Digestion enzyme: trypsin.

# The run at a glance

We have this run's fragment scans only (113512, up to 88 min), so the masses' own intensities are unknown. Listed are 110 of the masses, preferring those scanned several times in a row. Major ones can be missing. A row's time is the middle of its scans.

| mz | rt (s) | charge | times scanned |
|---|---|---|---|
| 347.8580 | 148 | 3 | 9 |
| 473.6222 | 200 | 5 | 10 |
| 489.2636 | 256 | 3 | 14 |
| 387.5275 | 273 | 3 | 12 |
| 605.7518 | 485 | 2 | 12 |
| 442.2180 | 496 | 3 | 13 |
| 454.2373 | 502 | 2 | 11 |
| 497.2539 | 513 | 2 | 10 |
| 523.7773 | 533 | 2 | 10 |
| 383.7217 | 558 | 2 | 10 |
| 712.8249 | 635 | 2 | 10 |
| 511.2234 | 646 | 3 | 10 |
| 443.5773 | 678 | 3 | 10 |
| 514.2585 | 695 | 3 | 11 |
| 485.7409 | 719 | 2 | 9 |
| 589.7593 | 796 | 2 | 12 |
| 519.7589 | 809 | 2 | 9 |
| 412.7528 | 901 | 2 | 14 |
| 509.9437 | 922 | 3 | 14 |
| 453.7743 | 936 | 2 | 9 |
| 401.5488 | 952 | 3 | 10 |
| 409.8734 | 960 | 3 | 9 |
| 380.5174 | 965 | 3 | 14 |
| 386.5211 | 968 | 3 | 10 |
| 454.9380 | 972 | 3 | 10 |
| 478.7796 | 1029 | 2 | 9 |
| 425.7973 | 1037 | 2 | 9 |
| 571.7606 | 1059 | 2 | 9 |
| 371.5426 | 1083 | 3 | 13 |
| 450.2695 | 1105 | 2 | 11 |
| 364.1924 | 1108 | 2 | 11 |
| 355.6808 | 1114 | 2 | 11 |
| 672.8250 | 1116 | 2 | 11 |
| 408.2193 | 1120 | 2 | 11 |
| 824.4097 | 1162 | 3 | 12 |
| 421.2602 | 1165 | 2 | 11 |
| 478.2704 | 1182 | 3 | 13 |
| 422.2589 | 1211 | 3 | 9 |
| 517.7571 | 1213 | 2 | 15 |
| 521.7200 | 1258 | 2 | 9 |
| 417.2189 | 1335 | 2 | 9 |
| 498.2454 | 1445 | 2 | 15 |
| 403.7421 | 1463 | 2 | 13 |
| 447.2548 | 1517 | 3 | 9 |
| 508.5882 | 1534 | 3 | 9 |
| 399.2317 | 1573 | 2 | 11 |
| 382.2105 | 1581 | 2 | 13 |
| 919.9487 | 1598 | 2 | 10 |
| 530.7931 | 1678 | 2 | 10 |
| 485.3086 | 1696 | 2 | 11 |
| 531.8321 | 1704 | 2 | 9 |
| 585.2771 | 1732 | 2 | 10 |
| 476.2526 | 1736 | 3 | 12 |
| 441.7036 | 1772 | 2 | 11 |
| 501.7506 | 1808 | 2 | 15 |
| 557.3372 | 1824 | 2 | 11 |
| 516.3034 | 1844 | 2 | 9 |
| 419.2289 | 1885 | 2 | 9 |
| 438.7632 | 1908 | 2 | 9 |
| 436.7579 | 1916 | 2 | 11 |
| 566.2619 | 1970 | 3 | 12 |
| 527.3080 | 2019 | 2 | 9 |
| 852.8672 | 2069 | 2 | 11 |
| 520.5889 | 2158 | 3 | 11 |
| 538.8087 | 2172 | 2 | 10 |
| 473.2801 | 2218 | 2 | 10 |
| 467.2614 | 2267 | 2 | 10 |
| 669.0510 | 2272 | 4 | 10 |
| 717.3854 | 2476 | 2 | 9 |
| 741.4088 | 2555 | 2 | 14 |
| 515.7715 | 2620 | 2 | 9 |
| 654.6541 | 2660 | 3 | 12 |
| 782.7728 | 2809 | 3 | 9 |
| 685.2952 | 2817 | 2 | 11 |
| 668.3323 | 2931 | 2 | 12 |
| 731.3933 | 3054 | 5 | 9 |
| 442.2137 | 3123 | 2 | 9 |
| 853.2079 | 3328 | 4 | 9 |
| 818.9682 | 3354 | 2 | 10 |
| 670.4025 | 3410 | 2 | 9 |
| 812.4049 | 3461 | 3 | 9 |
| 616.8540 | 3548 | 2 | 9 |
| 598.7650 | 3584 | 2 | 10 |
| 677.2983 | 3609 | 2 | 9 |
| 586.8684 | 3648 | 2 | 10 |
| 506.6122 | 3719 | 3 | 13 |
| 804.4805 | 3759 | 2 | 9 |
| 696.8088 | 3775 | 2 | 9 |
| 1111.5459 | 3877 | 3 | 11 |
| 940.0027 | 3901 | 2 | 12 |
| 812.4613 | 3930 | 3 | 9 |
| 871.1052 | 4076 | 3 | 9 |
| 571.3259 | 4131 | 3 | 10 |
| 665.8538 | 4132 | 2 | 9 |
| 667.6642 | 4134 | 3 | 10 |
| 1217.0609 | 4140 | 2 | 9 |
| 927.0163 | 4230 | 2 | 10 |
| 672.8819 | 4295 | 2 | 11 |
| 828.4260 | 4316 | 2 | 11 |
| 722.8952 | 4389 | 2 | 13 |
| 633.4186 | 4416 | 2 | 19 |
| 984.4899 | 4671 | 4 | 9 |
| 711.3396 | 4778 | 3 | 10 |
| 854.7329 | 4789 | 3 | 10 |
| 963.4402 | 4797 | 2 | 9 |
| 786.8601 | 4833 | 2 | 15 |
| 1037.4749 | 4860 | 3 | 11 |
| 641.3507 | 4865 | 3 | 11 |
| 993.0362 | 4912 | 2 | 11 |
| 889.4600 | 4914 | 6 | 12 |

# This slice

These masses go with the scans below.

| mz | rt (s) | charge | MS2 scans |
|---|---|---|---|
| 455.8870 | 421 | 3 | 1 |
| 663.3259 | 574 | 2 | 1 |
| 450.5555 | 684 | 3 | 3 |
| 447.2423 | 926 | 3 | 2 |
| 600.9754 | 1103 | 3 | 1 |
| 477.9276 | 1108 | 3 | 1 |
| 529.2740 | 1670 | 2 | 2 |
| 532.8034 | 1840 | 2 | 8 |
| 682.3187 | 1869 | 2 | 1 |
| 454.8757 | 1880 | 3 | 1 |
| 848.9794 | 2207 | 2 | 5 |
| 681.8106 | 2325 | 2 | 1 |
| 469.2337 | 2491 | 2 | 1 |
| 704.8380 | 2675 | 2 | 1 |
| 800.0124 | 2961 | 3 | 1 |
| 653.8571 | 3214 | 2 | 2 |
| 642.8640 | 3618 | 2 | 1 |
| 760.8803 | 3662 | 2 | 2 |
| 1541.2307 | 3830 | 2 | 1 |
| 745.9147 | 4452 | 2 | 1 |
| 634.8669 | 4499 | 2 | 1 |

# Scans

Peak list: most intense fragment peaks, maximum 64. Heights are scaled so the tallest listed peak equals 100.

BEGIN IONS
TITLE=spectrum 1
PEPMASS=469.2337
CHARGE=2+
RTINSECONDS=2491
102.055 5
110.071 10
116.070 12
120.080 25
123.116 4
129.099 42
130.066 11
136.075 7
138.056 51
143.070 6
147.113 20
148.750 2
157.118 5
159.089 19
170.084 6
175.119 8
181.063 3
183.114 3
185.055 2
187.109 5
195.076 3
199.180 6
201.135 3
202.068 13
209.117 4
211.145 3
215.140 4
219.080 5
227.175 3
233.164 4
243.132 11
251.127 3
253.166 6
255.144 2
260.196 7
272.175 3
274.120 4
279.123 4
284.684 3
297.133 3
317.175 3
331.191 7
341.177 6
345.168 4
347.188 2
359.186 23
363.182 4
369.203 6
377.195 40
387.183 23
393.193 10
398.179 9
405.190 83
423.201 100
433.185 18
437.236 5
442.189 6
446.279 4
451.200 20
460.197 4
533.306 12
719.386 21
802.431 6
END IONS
Ranked matches: {"AM(+15.99)WSWLK": "90%"}
Annotation:
  147.11 y1
  260.20 y2
  446.28 y3
  533.31 y4
  719.39 y5
  219.08 b2
  437.24 precursor-CH4SO++
  159.09 imm W

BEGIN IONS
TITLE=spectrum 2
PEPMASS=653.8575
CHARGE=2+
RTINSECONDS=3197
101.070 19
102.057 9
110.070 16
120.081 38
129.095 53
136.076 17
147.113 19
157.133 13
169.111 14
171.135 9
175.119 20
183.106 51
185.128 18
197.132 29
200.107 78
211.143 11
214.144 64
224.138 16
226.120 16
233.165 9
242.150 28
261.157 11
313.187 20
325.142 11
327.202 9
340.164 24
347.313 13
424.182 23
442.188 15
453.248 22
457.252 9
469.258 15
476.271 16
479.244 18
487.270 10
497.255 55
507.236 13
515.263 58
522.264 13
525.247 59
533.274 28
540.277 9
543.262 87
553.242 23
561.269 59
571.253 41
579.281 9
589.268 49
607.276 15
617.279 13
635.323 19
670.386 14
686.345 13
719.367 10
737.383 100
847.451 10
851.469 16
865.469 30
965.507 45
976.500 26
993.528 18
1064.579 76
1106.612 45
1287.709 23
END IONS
Ranked matches: {"AQLQEFLTDLK via the M+1 peak": "99%"}
Annotation:
  147.11 y1
  476.27 y4
  865.47 y7
  993.53 y8
  1106.61 y9
  200.11 b2
  313.19 b3
  847.45 y7-H2O
  976.50 y8-NH3
  101.07 imm Q
  120.08 imm F

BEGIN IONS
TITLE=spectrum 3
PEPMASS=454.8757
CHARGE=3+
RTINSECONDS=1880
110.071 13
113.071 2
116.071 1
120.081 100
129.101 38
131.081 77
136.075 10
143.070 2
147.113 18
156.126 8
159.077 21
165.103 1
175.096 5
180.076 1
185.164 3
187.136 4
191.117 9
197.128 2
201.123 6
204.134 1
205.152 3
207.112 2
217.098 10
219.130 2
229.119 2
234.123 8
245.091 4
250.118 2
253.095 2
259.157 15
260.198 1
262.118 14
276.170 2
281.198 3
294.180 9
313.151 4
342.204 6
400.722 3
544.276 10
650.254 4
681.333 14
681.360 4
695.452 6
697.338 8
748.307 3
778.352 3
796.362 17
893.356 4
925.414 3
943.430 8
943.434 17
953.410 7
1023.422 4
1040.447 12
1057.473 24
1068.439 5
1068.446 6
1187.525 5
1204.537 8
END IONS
Ranked matches: {"SAFNFDHSYFK": "99%"}
Annotation:
  147.11 y1
  294.18 y2
  544.28 y4
  681.33 y5
  796.36 y6
  943.43 y7
  1057.47 y8
  1204.54 y9
  159.08 b2
  129.10 y1-H2O
  276.17 y2-H2O
  778.35 y6-H2O
  925.41 y7-H2O
  1040.45 y8-NH3
  1187.53 y9-NH3
  131.08 a2
  234.12 internal-FN-CO
  253.10 internal-DH
  262.12 internal-FN
  110.07 imm H
  120.08 imm F
  136.08 imm Y

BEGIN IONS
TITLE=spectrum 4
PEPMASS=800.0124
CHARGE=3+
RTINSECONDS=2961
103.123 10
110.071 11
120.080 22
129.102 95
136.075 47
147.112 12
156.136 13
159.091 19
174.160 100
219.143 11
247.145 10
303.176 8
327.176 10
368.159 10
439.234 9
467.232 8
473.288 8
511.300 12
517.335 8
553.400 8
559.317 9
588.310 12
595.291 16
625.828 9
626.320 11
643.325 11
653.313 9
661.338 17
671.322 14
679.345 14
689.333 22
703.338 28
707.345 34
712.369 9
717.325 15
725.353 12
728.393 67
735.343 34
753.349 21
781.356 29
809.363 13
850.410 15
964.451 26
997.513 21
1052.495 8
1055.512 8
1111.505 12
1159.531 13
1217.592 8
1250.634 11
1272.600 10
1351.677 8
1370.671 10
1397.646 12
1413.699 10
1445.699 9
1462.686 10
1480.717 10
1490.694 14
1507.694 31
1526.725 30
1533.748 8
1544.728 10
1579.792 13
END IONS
Ranked matches: {"ESYYEEDSLGLM(+15.99)NFDDAVQR via the M+1 peak": "90%"}
Annotation:
  303.18 y2
  473.29 y4
  588.31 y5
  703.34 y6
  850.41 y7
  964.45 y8
  1111.51 y9
  1217.59 y11-CH4SO
  689.33 y12-NH3++
  120.08 imm F
  136.08 imm Y

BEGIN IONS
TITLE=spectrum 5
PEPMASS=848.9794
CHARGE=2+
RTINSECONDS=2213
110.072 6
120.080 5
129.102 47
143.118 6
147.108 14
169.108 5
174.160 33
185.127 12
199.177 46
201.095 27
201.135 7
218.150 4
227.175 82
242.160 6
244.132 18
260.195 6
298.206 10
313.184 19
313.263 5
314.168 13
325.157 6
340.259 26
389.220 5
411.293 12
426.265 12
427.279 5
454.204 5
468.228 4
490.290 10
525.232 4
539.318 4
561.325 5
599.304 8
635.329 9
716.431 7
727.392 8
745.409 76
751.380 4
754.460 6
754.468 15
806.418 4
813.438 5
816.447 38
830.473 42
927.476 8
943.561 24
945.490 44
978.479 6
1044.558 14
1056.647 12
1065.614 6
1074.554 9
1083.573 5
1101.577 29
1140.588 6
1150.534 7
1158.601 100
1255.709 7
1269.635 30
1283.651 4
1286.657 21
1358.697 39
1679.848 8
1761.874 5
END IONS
Ranked matches: {"LLIAQGGVEAPSATEIK": "99%"}
Annotation:
  260.20 y2
  490.29 y4
  561.33 y5
  745.41 y7
  816.45 y8
  945.49 y9
  1044.56 y10
  1101.58 y11
  1158.60 y12
  1286.66 y13
  227.18 b2
  340.26 b3
  411.29 b4
  129.10 y1-H2O
  727.39 y7-H2O
  927.48 y9-H2O
  1083.57 y11-H2O
  1140.59 y12-H2O
  1269.64 y13-NH3
  185.13 internal-IA
  313.18 internal-IAQ
  599.30 internal-PSATEI

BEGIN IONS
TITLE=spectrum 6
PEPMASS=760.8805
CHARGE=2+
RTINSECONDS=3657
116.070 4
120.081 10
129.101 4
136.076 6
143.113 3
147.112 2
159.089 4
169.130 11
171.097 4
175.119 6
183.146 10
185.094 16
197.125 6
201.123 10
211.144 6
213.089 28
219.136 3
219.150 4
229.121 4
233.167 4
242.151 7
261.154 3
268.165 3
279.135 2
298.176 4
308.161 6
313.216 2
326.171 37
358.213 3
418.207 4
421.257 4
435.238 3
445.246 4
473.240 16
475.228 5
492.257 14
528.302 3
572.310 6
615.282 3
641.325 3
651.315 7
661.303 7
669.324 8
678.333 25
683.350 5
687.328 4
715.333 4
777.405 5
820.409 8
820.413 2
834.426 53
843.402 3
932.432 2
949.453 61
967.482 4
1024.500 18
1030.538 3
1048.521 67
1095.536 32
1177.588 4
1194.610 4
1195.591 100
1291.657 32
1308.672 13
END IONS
Ranked matches: {"DPIFVDGVWGPYR": "99%"}
Annotation:
  175.12 y1
  435.24 y3
  492.26 y4
  678.33 y5
  777.41 y6
  834.43 y7
  949.45 y8
  475.23 y8++
  1048.52 y9
  1195.59 y10
  1308.67 y11
  213.09 b2
  326.17 b3
  473.24 b4
  572.31 b5
  687.33 b6
  418.21 y3-NH3
  661.30 y5-NH3
  932.43 y8-NH3
  1177.59 y10-H2O
  1291.66 y11-NH3
  308.16 b3-H2O
  669.32 b6-H2O
  185.09 a2
  298.18 a3
  445.25 a4
  211.14 internal-PI
  358.21 internal-PIF
  120.08 imm F
  136.08 imm Y

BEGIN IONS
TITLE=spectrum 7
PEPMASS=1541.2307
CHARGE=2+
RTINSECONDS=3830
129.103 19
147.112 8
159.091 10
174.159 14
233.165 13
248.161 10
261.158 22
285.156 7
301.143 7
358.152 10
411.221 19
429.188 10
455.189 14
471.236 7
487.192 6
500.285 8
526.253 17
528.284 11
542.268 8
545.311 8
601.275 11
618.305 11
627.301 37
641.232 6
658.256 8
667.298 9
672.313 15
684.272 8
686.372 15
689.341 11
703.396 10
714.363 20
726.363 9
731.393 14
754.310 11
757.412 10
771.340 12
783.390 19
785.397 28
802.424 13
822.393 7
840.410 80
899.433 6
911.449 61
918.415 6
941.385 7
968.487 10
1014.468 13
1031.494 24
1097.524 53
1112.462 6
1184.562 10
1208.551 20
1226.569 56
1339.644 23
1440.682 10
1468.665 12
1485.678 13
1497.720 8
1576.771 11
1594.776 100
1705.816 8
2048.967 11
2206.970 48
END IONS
Ranked matches: {"IFIGNWAGGDPDNQPGTIEWAGGVTDYTK via the M+2 peak": "99%"}
Annotation:
  147.11 y1
  248.16 y2
  411.22 y3
  526.25 y4
  627.30 y5
  726.36 y6
  783.39 y7
  840.41 y8
  911.45 y9
  1097.52 y10
  1226.57 y11
  1339.64 y12
  1440.68 y13
  1497.72 y14
  1594.78 y15
  2048.97 y19
  261.16 b2
  545.31 b5
  731.39 b6
  802.42 b7
  1031.49 b10
  1485.68 b14
  129.10 y1-H2O
  822.39 y8-H2O
  1208.55 y11-H2O
  1576.77 y15-H2O
  1705.82 y16-NH3
  528.28 b5-NH3
  714.36 b6-NH3
  785.40 b7-NH3
  899.43 b9-NH3
  1014.47 b10-NH3
  1468.67 b14-NH3
  233.17 a2
  703.40 a6
  285.16 internal-IGN
  358.15 internal-GNW
  429.19 internal-GNWA
  455.19 internal-PDNQ
  471.24 internal-IGNW
  159.09 imm W

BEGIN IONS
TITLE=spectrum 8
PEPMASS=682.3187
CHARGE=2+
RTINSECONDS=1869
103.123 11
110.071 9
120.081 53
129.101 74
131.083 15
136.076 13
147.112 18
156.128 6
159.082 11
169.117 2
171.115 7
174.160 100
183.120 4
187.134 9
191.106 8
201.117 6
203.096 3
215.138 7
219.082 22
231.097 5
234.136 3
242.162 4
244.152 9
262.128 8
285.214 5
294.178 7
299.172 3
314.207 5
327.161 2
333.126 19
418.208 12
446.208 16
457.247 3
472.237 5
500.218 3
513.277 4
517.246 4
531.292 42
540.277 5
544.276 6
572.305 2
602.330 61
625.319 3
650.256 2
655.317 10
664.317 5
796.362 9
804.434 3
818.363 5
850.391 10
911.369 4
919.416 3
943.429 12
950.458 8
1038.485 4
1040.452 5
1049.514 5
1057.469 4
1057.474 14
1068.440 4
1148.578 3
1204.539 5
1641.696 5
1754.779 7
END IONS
Ranked matches: {"SAFNFDHSYFK via the M+1 peak": "90%"}
Annotation:
  147.11 y1
  294.18 y2
  457.25 y3
  544.28 y4
  796.36 y6
  943.43 y7
  1057.47 y8
  1204.54 y9
  129.10 y1-H2O
  1040.45 y8-NH3
  131.08 a2
  110.07 imm H
  120.08 imm F
  136.08 imm Y

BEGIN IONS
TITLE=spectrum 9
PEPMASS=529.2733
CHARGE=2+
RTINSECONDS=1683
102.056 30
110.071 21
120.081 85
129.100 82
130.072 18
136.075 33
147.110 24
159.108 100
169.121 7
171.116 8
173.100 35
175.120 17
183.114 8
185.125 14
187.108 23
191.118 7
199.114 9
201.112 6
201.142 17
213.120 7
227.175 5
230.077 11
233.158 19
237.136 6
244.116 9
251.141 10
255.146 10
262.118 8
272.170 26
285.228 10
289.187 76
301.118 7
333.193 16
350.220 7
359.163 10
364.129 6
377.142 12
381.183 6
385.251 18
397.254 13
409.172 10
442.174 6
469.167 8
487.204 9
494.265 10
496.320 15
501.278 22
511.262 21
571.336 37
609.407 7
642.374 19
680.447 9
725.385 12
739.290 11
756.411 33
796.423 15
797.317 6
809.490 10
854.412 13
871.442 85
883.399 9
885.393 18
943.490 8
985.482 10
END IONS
Ranked matches: {"SVDNAWLPR": "90%", "SVDNAWIPR": "10%"}
Mass alone cannot separate the I and L versions.
Annotation (top candidate):
  175.12 y1
  272.17 y2
  385.25 y3
  571.34 y4
  642.37 y5
  756.41 y6
  871.44 y7
  187.11 b2
  255.15 y2-NH3
  854.41 y7-NH3

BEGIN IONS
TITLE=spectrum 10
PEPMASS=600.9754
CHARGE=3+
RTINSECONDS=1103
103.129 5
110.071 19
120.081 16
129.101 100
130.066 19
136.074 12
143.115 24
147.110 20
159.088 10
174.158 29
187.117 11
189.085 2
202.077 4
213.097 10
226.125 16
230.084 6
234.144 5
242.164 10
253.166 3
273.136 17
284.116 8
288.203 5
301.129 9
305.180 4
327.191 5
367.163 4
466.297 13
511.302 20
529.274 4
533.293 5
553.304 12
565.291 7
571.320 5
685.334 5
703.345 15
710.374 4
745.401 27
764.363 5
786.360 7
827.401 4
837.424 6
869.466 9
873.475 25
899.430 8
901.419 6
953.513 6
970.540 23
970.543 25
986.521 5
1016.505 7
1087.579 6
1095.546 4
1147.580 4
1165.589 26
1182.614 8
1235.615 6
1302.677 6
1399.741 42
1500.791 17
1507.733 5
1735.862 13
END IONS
Ranked matches: {"NWTPGSATIKPDVEASK": "99%"}
Annotation:
  234.14 y2
  305.18 y3
  533.29 y5
  873.48 y8
  1087.58 y10
  1302.68 y13
  1399.74 y14
  1500.79 y15
  301.13 b2
  129.10 y1-H2O
  273.14 a2

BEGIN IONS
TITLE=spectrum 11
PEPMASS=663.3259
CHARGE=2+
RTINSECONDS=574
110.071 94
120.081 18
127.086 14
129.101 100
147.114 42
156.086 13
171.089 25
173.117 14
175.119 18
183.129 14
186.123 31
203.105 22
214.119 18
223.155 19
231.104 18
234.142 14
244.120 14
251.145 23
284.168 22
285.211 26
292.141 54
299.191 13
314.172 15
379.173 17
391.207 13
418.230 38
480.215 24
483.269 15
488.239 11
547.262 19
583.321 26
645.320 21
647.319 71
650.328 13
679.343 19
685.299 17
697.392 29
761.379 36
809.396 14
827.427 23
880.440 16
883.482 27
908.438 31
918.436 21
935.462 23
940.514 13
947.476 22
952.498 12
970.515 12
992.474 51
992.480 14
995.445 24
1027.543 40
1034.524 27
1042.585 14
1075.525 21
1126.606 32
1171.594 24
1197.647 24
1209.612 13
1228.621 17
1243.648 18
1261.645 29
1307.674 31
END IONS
Ranked matches: {"PGHVQQGGFPSSK": "90%"}
Annotation:
  147.11 y1
  234.14 y2
  418.23 y4
  679.34 y7
  935.46 y9
  1034.52 y10
  1171.59 y11
  1228.62 y12
  292.14 b3
  391.21 b4
  647.32 b6
  761.38 b8
  908.44 b9
  918.44 y9-NH3
  127.09 a2
  880.44 a9
  110.07 imm H
  120.08 imm F

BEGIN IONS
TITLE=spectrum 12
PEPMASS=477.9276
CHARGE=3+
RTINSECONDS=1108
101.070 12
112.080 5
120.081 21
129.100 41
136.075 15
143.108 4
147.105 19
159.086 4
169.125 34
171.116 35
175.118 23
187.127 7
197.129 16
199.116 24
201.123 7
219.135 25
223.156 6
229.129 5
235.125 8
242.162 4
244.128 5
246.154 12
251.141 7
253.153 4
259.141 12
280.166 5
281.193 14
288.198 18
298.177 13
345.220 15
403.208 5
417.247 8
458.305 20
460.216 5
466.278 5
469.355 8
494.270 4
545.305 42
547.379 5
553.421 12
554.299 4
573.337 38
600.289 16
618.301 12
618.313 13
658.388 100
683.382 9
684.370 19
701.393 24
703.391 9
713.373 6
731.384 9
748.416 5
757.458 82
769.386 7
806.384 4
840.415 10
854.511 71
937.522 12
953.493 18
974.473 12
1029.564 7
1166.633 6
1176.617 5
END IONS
Ranked matches: {"PAPHGGTLQDLVAR": "99%"}
Annotation:
  175.12 y1
  246.15 y2
  345.22 y3
  458.31 y4
  573.34 y5
  701.39 y6
  1029.56 y10
  1166.63 y11
  403.21 b4
  618.30 b7
  731.38 b8
  974.47 b10
  229.13 y2-NH3
  683.38 y6-H2O
  684.37 y6-NH3
  600.29 b7-H2O
  713.37 b8-H2O
  703.39 a8
  101.07 imm Q

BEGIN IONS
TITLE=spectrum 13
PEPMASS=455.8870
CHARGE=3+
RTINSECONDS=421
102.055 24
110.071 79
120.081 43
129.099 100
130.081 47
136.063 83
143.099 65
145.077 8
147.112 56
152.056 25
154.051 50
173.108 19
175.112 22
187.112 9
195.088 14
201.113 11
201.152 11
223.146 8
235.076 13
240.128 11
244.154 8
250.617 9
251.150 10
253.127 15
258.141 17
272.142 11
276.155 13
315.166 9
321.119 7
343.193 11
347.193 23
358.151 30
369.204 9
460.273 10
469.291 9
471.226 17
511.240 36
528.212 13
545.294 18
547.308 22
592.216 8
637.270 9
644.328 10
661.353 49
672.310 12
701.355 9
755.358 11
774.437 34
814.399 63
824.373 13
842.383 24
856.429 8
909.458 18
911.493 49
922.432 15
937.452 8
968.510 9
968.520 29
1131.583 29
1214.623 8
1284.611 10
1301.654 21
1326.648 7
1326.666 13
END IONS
Ranked matches: {"SM(+15.99)YGHINSLAEK": "99%"}
Annotation:
  147.11 y1
  276.16 y2
  347.19 y3
  460.27 y4
  547.31 y5
  661.35 y6
  774.44 y7
  911.49 y8
  968.52 y9
  1131.58 y10
  235.08 b2
  592.22 b5
  258.14 y2-H2O
  644.33 y6-NH3
  1214.62 y11-CH4SO
  842.38 b8-CH4SO
  315.17 internal-INS
  358.15 internal-YGH
  102.06 imm E
  110.07 imm H

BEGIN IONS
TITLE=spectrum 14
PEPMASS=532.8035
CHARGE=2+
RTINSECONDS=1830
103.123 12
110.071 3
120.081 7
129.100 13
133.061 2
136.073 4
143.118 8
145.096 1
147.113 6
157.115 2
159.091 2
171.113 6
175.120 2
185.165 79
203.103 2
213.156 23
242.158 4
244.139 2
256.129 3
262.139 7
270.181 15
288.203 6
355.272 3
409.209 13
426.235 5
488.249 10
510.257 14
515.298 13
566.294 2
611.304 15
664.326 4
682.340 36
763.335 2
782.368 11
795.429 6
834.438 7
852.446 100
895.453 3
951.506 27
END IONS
Ranked matches: {"IVGIATTFDK": "99%"}
Annotation:
  147.11 y1
  262.14 y2
  409.21 y3
  510.26 y4
  611.30 y5
  682.34 y6
  795.43 y7
  852.45 y8
  951.51 y9
  213.16 b2
  270.18 b3
  664.33 y6-H2O
  834.44 y8-H2O
  185.17 a2
  143.12 internal-GI-CO
  171.11 internal-GI
  203.10 internal-TT
  120.08 imm F

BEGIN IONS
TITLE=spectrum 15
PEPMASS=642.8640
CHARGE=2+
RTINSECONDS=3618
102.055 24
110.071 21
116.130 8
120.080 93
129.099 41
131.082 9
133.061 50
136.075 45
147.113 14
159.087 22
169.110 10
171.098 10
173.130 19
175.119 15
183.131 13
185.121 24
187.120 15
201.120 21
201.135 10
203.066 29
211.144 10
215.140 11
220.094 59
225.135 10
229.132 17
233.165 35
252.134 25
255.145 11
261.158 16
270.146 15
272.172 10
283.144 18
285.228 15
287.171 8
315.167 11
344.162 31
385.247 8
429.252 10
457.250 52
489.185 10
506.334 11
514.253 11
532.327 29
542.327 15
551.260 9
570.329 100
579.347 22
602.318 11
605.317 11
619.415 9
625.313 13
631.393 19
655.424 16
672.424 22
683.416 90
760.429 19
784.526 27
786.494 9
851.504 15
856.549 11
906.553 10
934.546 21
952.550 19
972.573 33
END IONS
Ranked matches: {"IPM(+15.99)VLIPATLSN": "95%"}
Annotation:
  133.06 y1
  220.09 y2
  602.32 y6
  211.14 b2
  457.25 b4
  570.33 b5
  683.42 b6
  851.50 b8
  952.55 b9
  203.07 y2-NH3
  315.17 y3-H2O
  506.33 b5-CH4SO
  619.42 b6-CH4SO
  934.55 b9-H2O
  429.25 a4
  655.42 a6
  252.13 internal-PAT-H2O
  270.15 internal-PAT
  344.16 internal-PM(+15.99)V

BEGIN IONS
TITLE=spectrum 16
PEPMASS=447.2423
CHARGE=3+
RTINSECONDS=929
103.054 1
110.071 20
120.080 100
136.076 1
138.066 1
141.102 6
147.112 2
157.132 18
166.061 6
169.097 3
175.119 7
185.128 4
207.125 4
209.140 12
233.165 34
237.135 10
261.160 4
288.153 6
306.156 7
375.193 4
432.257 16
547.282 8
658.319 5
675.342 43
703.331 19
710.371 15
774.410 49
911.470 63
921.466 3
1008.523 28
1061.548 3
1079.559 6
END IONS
Ranked matches: {"FIAPHVQDGSIR": "99%"}
Annotation:
  175.12 y1
  432.26 y4
  547.28 y5
  675.34 y6
  774.41 y7
  911.47 y8
  1008.52 y9
  1079.56 y10
  261.16 b2
  658.32 y6-NH3
  1061.55 y10-H2O
  233.17 a2
  141.10 internal-AP-CO
  157.13 internal-IA-CO
  169.10 internal-AP
  185.13 internal-IA
  209.14 internal-HV-CO
  237.14 internal-HV
  306.16 internal-APH
  110.07 imm H
  120.08 imm F

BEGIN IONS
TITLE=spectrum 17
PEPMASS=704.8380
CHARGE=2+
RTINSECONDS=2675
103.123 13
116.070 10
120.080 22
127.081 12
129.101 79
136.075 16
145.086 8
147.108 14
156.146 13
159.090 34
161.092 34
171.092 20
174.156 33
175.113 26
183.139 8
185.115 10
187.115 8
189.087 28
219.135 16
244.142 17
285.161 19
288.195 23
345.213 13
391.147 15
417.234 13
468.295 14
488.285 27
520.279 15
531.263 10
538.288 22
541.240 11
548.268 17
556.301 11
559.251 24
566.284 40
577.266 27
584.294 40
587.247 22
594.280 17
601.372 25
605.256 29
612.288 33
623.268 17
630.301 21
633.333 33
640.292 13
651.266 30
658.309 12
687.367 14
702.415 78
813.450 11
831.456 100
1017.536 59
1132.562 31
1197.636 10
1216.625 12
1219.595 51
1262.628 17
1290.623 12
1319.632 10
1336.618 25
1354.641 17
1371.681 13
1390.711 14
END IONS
Ranked matches: {"TSSDWETLAEIR via the M+1 peak": "90%"}
Annotation:
  488.29 y4
  601.37 y5
  702.42 y6
  831.46 y7
  1017.54 y8
  1132.56 y9
  1219.60 y10
  189.09 b2
  391.15 b4
  813.45 y7-H2O
  161.09 a2
  159.09 imm W

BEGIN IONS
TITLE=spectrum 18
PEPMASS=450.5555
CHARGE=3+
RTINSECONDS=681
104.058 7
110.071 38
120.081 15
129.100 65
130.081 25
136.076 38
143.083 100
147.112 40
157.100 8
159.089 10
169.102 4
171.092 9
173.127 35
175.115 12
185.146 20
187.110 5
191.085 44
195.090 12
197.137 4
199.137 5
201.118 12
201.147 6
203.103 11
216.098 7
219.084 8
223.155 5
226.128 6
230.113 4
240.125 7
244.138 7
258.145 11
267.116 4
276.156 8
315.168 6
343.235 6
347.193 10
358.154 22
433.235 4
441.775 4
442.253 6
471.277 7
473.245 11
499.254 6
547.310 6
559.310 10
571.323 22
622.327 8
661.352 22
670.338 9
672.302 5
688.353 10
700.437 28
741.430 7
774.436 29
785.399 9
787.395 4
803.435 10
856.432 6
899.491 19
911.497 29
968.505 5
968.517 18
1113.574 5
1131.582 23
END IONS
Against scan 13, this peptide measures about 15.99 Da lighter. Shared peaks include scan 13's y2, y3, y5, y6, y7, y8, y9 and y10.
Ranked matches: {"SMYGHINSLAEK": "99%"}
Annotation:
  147.11 y1
  276.16 y2
  347.19 y3
  547.31 y5
  661.35 y6
  774.44 y7
  911.50 y8
  968.52 y9
  1131.58 y10
  258.15 y2-H2O
  1113.57 y10-H2O
  191.09 a2
  315.17 internal-INS
  358.15 internal-YGH
  110.07 imm H
  136.08 imm Y

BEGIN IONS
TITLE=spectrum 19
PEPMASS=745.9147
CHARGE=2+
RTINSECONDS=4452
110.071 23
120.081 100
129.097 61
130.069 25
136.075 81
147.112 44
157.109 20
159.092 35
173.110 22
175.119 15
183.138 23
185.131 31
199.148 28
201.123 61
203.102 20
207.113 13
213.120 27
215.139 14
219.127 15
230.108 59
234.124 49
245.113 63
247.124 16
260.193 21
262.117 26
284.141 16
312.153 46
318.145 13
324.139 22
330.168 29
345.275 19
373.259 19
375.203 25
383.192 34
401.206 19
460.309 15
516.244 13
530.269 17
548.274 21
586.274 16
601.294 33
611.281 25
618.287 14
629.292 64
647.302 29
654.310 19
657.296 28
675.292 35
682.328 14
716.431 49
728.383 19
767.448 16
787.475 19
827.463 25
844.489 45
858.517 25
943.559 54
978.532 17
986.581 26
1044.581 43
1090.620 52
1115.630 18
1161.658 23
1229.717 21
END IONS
Ranked matches: {"DLTAFVQGAQSLIK": "99%"}
Annotation:
  147.11 y1
  260.19 y2
  460.31 y4
  716.43 y7
  844.49 y8
  943.56 y9
  1090.62 y10
  1161.66 y11
  330.17 b3
  401.21 b4
  548.27 b5
  827.46 y8-NH3
  312.15 b3-H2O
  383.19 b4-H2O
  530.27 b5-H2O
  201.12 a2
  375.20 internal-FVQ
  120.08 imm F

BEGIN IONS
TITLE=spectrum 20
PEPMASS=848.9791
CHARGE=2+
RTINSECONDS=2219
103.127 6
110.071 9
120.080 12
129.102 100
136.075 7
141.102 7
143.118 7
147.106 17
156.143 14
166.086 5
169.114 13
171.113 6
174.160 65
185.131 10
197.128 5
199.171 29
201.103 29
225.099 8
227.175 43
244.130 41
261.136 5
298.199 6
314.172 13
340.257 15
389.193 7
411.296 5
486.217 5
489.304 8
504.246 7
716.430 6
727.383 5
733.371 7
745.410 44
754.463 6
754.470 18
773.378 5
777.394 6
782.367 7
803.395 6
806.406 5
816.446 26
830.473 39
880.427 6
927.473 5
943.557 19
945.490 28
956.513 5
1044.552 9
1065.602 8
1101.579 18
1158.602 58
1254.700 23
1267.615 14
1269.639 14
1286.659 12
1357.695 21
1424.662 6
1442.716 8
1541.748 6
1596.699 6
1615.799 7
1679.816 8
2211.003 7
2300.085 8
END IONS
Same precursor as scan 5 and at about the same time. The peaks in common include that scan's b4, y7, y8, y9, y10, y11, y12 and y13.
Ranked matches: {"LLIAQGGVEAPSATEIK": "99%"}
Annotation:
  745.41 y7
  816.45 y8
  945.49 y9
  1044.55 y10
  1101.58 y11
  1158.60 y12
  1286.66 y13
  1357.70 y14
  227.18 b2
  340.26 b3
  411.30 b4
  129.10 y1-H2O
  927.47 y9-H2O
  1269.64 y13-NH3
  727.38 y15-NH3++
  486.22 internal-PSATE

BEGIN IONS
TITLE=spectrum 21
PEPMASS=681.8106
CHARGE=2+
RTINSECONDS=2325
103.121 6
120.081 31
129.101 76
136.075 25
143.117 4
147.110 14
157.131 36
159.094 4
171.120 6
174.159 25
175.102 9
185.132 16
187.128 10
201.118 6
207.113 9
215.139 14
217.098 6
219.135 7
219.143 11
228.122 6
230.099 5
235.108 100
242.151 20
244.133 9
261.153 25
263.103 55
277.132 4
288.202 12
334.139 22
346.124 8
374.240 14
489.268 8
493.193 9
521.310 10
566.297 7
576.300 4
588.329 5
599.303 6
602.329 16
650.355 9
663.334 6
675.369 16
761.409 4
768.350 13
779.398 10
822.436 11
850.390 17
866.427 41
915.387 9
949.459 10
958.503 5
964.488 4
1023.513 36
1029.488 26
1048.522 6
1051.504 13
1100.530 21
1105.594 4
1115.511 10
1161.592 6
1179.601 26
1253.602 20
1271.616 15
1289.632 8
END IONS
Ranked matches: {"DFAYSEEFINK": "90%"}
Annotation:
  147.11 y1
  261.15 y2
  374.24 y3
  521.31 y4
  650.36 y5
  779.40 y6
  866.43 y7
  1029.49 y8
  1100.53 y9
  263.10 b2
  334.14 b3
  129.10 y1-H2O
  244.13 y2-NH3
  235.11 a2
  346.12 internal-SEE
  493.19 internal-SEEF
  120.08 imm F
  136.08 imm Y

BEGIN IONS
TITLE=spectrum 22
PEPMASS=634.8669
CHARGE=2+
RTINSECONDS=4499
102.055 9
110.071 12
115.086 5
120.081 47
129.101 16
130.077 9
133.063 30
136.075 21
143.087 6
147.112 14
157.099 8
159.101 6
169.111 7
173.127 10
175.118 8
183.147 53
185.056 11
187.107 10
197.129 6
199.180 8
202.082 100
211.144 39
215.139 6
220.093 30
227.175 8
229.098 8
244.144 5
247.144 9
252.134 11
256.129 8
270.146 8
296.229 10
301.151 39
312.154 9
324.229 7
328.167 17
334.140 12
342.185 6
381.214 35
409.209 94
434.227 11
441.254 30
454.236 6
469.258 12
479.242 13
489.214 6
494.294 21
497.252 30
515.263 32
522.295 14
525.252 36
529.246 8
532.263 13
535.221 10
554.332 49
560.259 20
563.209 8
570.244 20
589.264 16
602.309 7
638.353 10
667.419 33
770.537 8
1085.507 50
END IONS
Against scan 15, the neutral mass is about 15.99 Da lighter. Shared peaks include that scan's b2, y1, y2 and y6. Moved by the same mass: scan 15's b4 to 441.25, b5 to 554.33, b6 to 667.42.
Ranked matches: {"IPMVLIPATLSN": "98%"}
Annotation:
  133.06 y1
  220.09 y2
  434.23 y4
  602.31 y6
  211.14 b2
  342.19 b3
  441.25 b4
  554.33 b5
  667.42 b6
  202.08 y2-H2O
  183.15 a2
  252.13 internal-PAT-H2O
  270.15 internal-PAT
  324.23 internal-LIP
  328.17 internal-PMV

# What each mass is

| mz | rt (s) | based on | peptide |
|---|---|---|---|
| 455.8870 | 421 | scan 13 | SM(+15.99)YGHINSLAEK |
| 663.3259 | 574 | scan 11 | PGHVQQGGFPSSK |
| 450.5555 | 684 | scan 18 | SMYGHINSLAEK |
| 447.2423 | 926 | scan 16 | FIAPHVQDGSIR |
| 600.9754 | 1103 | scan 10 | NWTPGSATIKPDVEASK |
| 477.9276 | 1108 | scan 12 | PAPHGGTLQDLVAR |
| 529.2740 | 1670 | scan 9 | SVDNAWLPR |
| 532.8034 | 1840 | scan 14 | IVGIATTFDK |
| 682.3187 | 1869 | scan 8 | SAFNFDHSYFK via the M+1 peak |
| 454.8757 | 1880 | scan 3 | SAFNFDHSYFK |
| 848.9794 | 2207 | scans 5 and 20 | LLIAQGGVEAPSATEIK |
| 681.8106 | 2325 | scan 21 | DFAYSEEFINK |
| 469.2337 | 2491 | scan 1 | AM(+15.99)WSWLK |
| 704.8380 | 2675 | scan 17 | TSSDWETLAEIR via the M+1 peak |
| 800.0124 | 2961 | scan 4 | ESYYEEDSLGLM(+15.99)NFDDAVQR via the M+1 peak |
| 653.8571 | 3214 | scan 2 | AQLQEFLTDLK via the M+1 peak |
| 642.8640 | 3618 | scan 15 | IPM(+15.99)VLIPATLSN |
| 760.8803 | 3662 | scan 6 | DPIFVDGVWGPYR |
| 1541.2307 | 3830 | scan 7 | IFIGNWAGGDPDNQPGTIEWAGGVTDYTK via the M+2 peak |
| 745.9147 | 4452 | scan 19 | DLTAFVQGAQSLIK |
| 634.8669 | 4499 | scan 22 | IPMVLIPATLSN |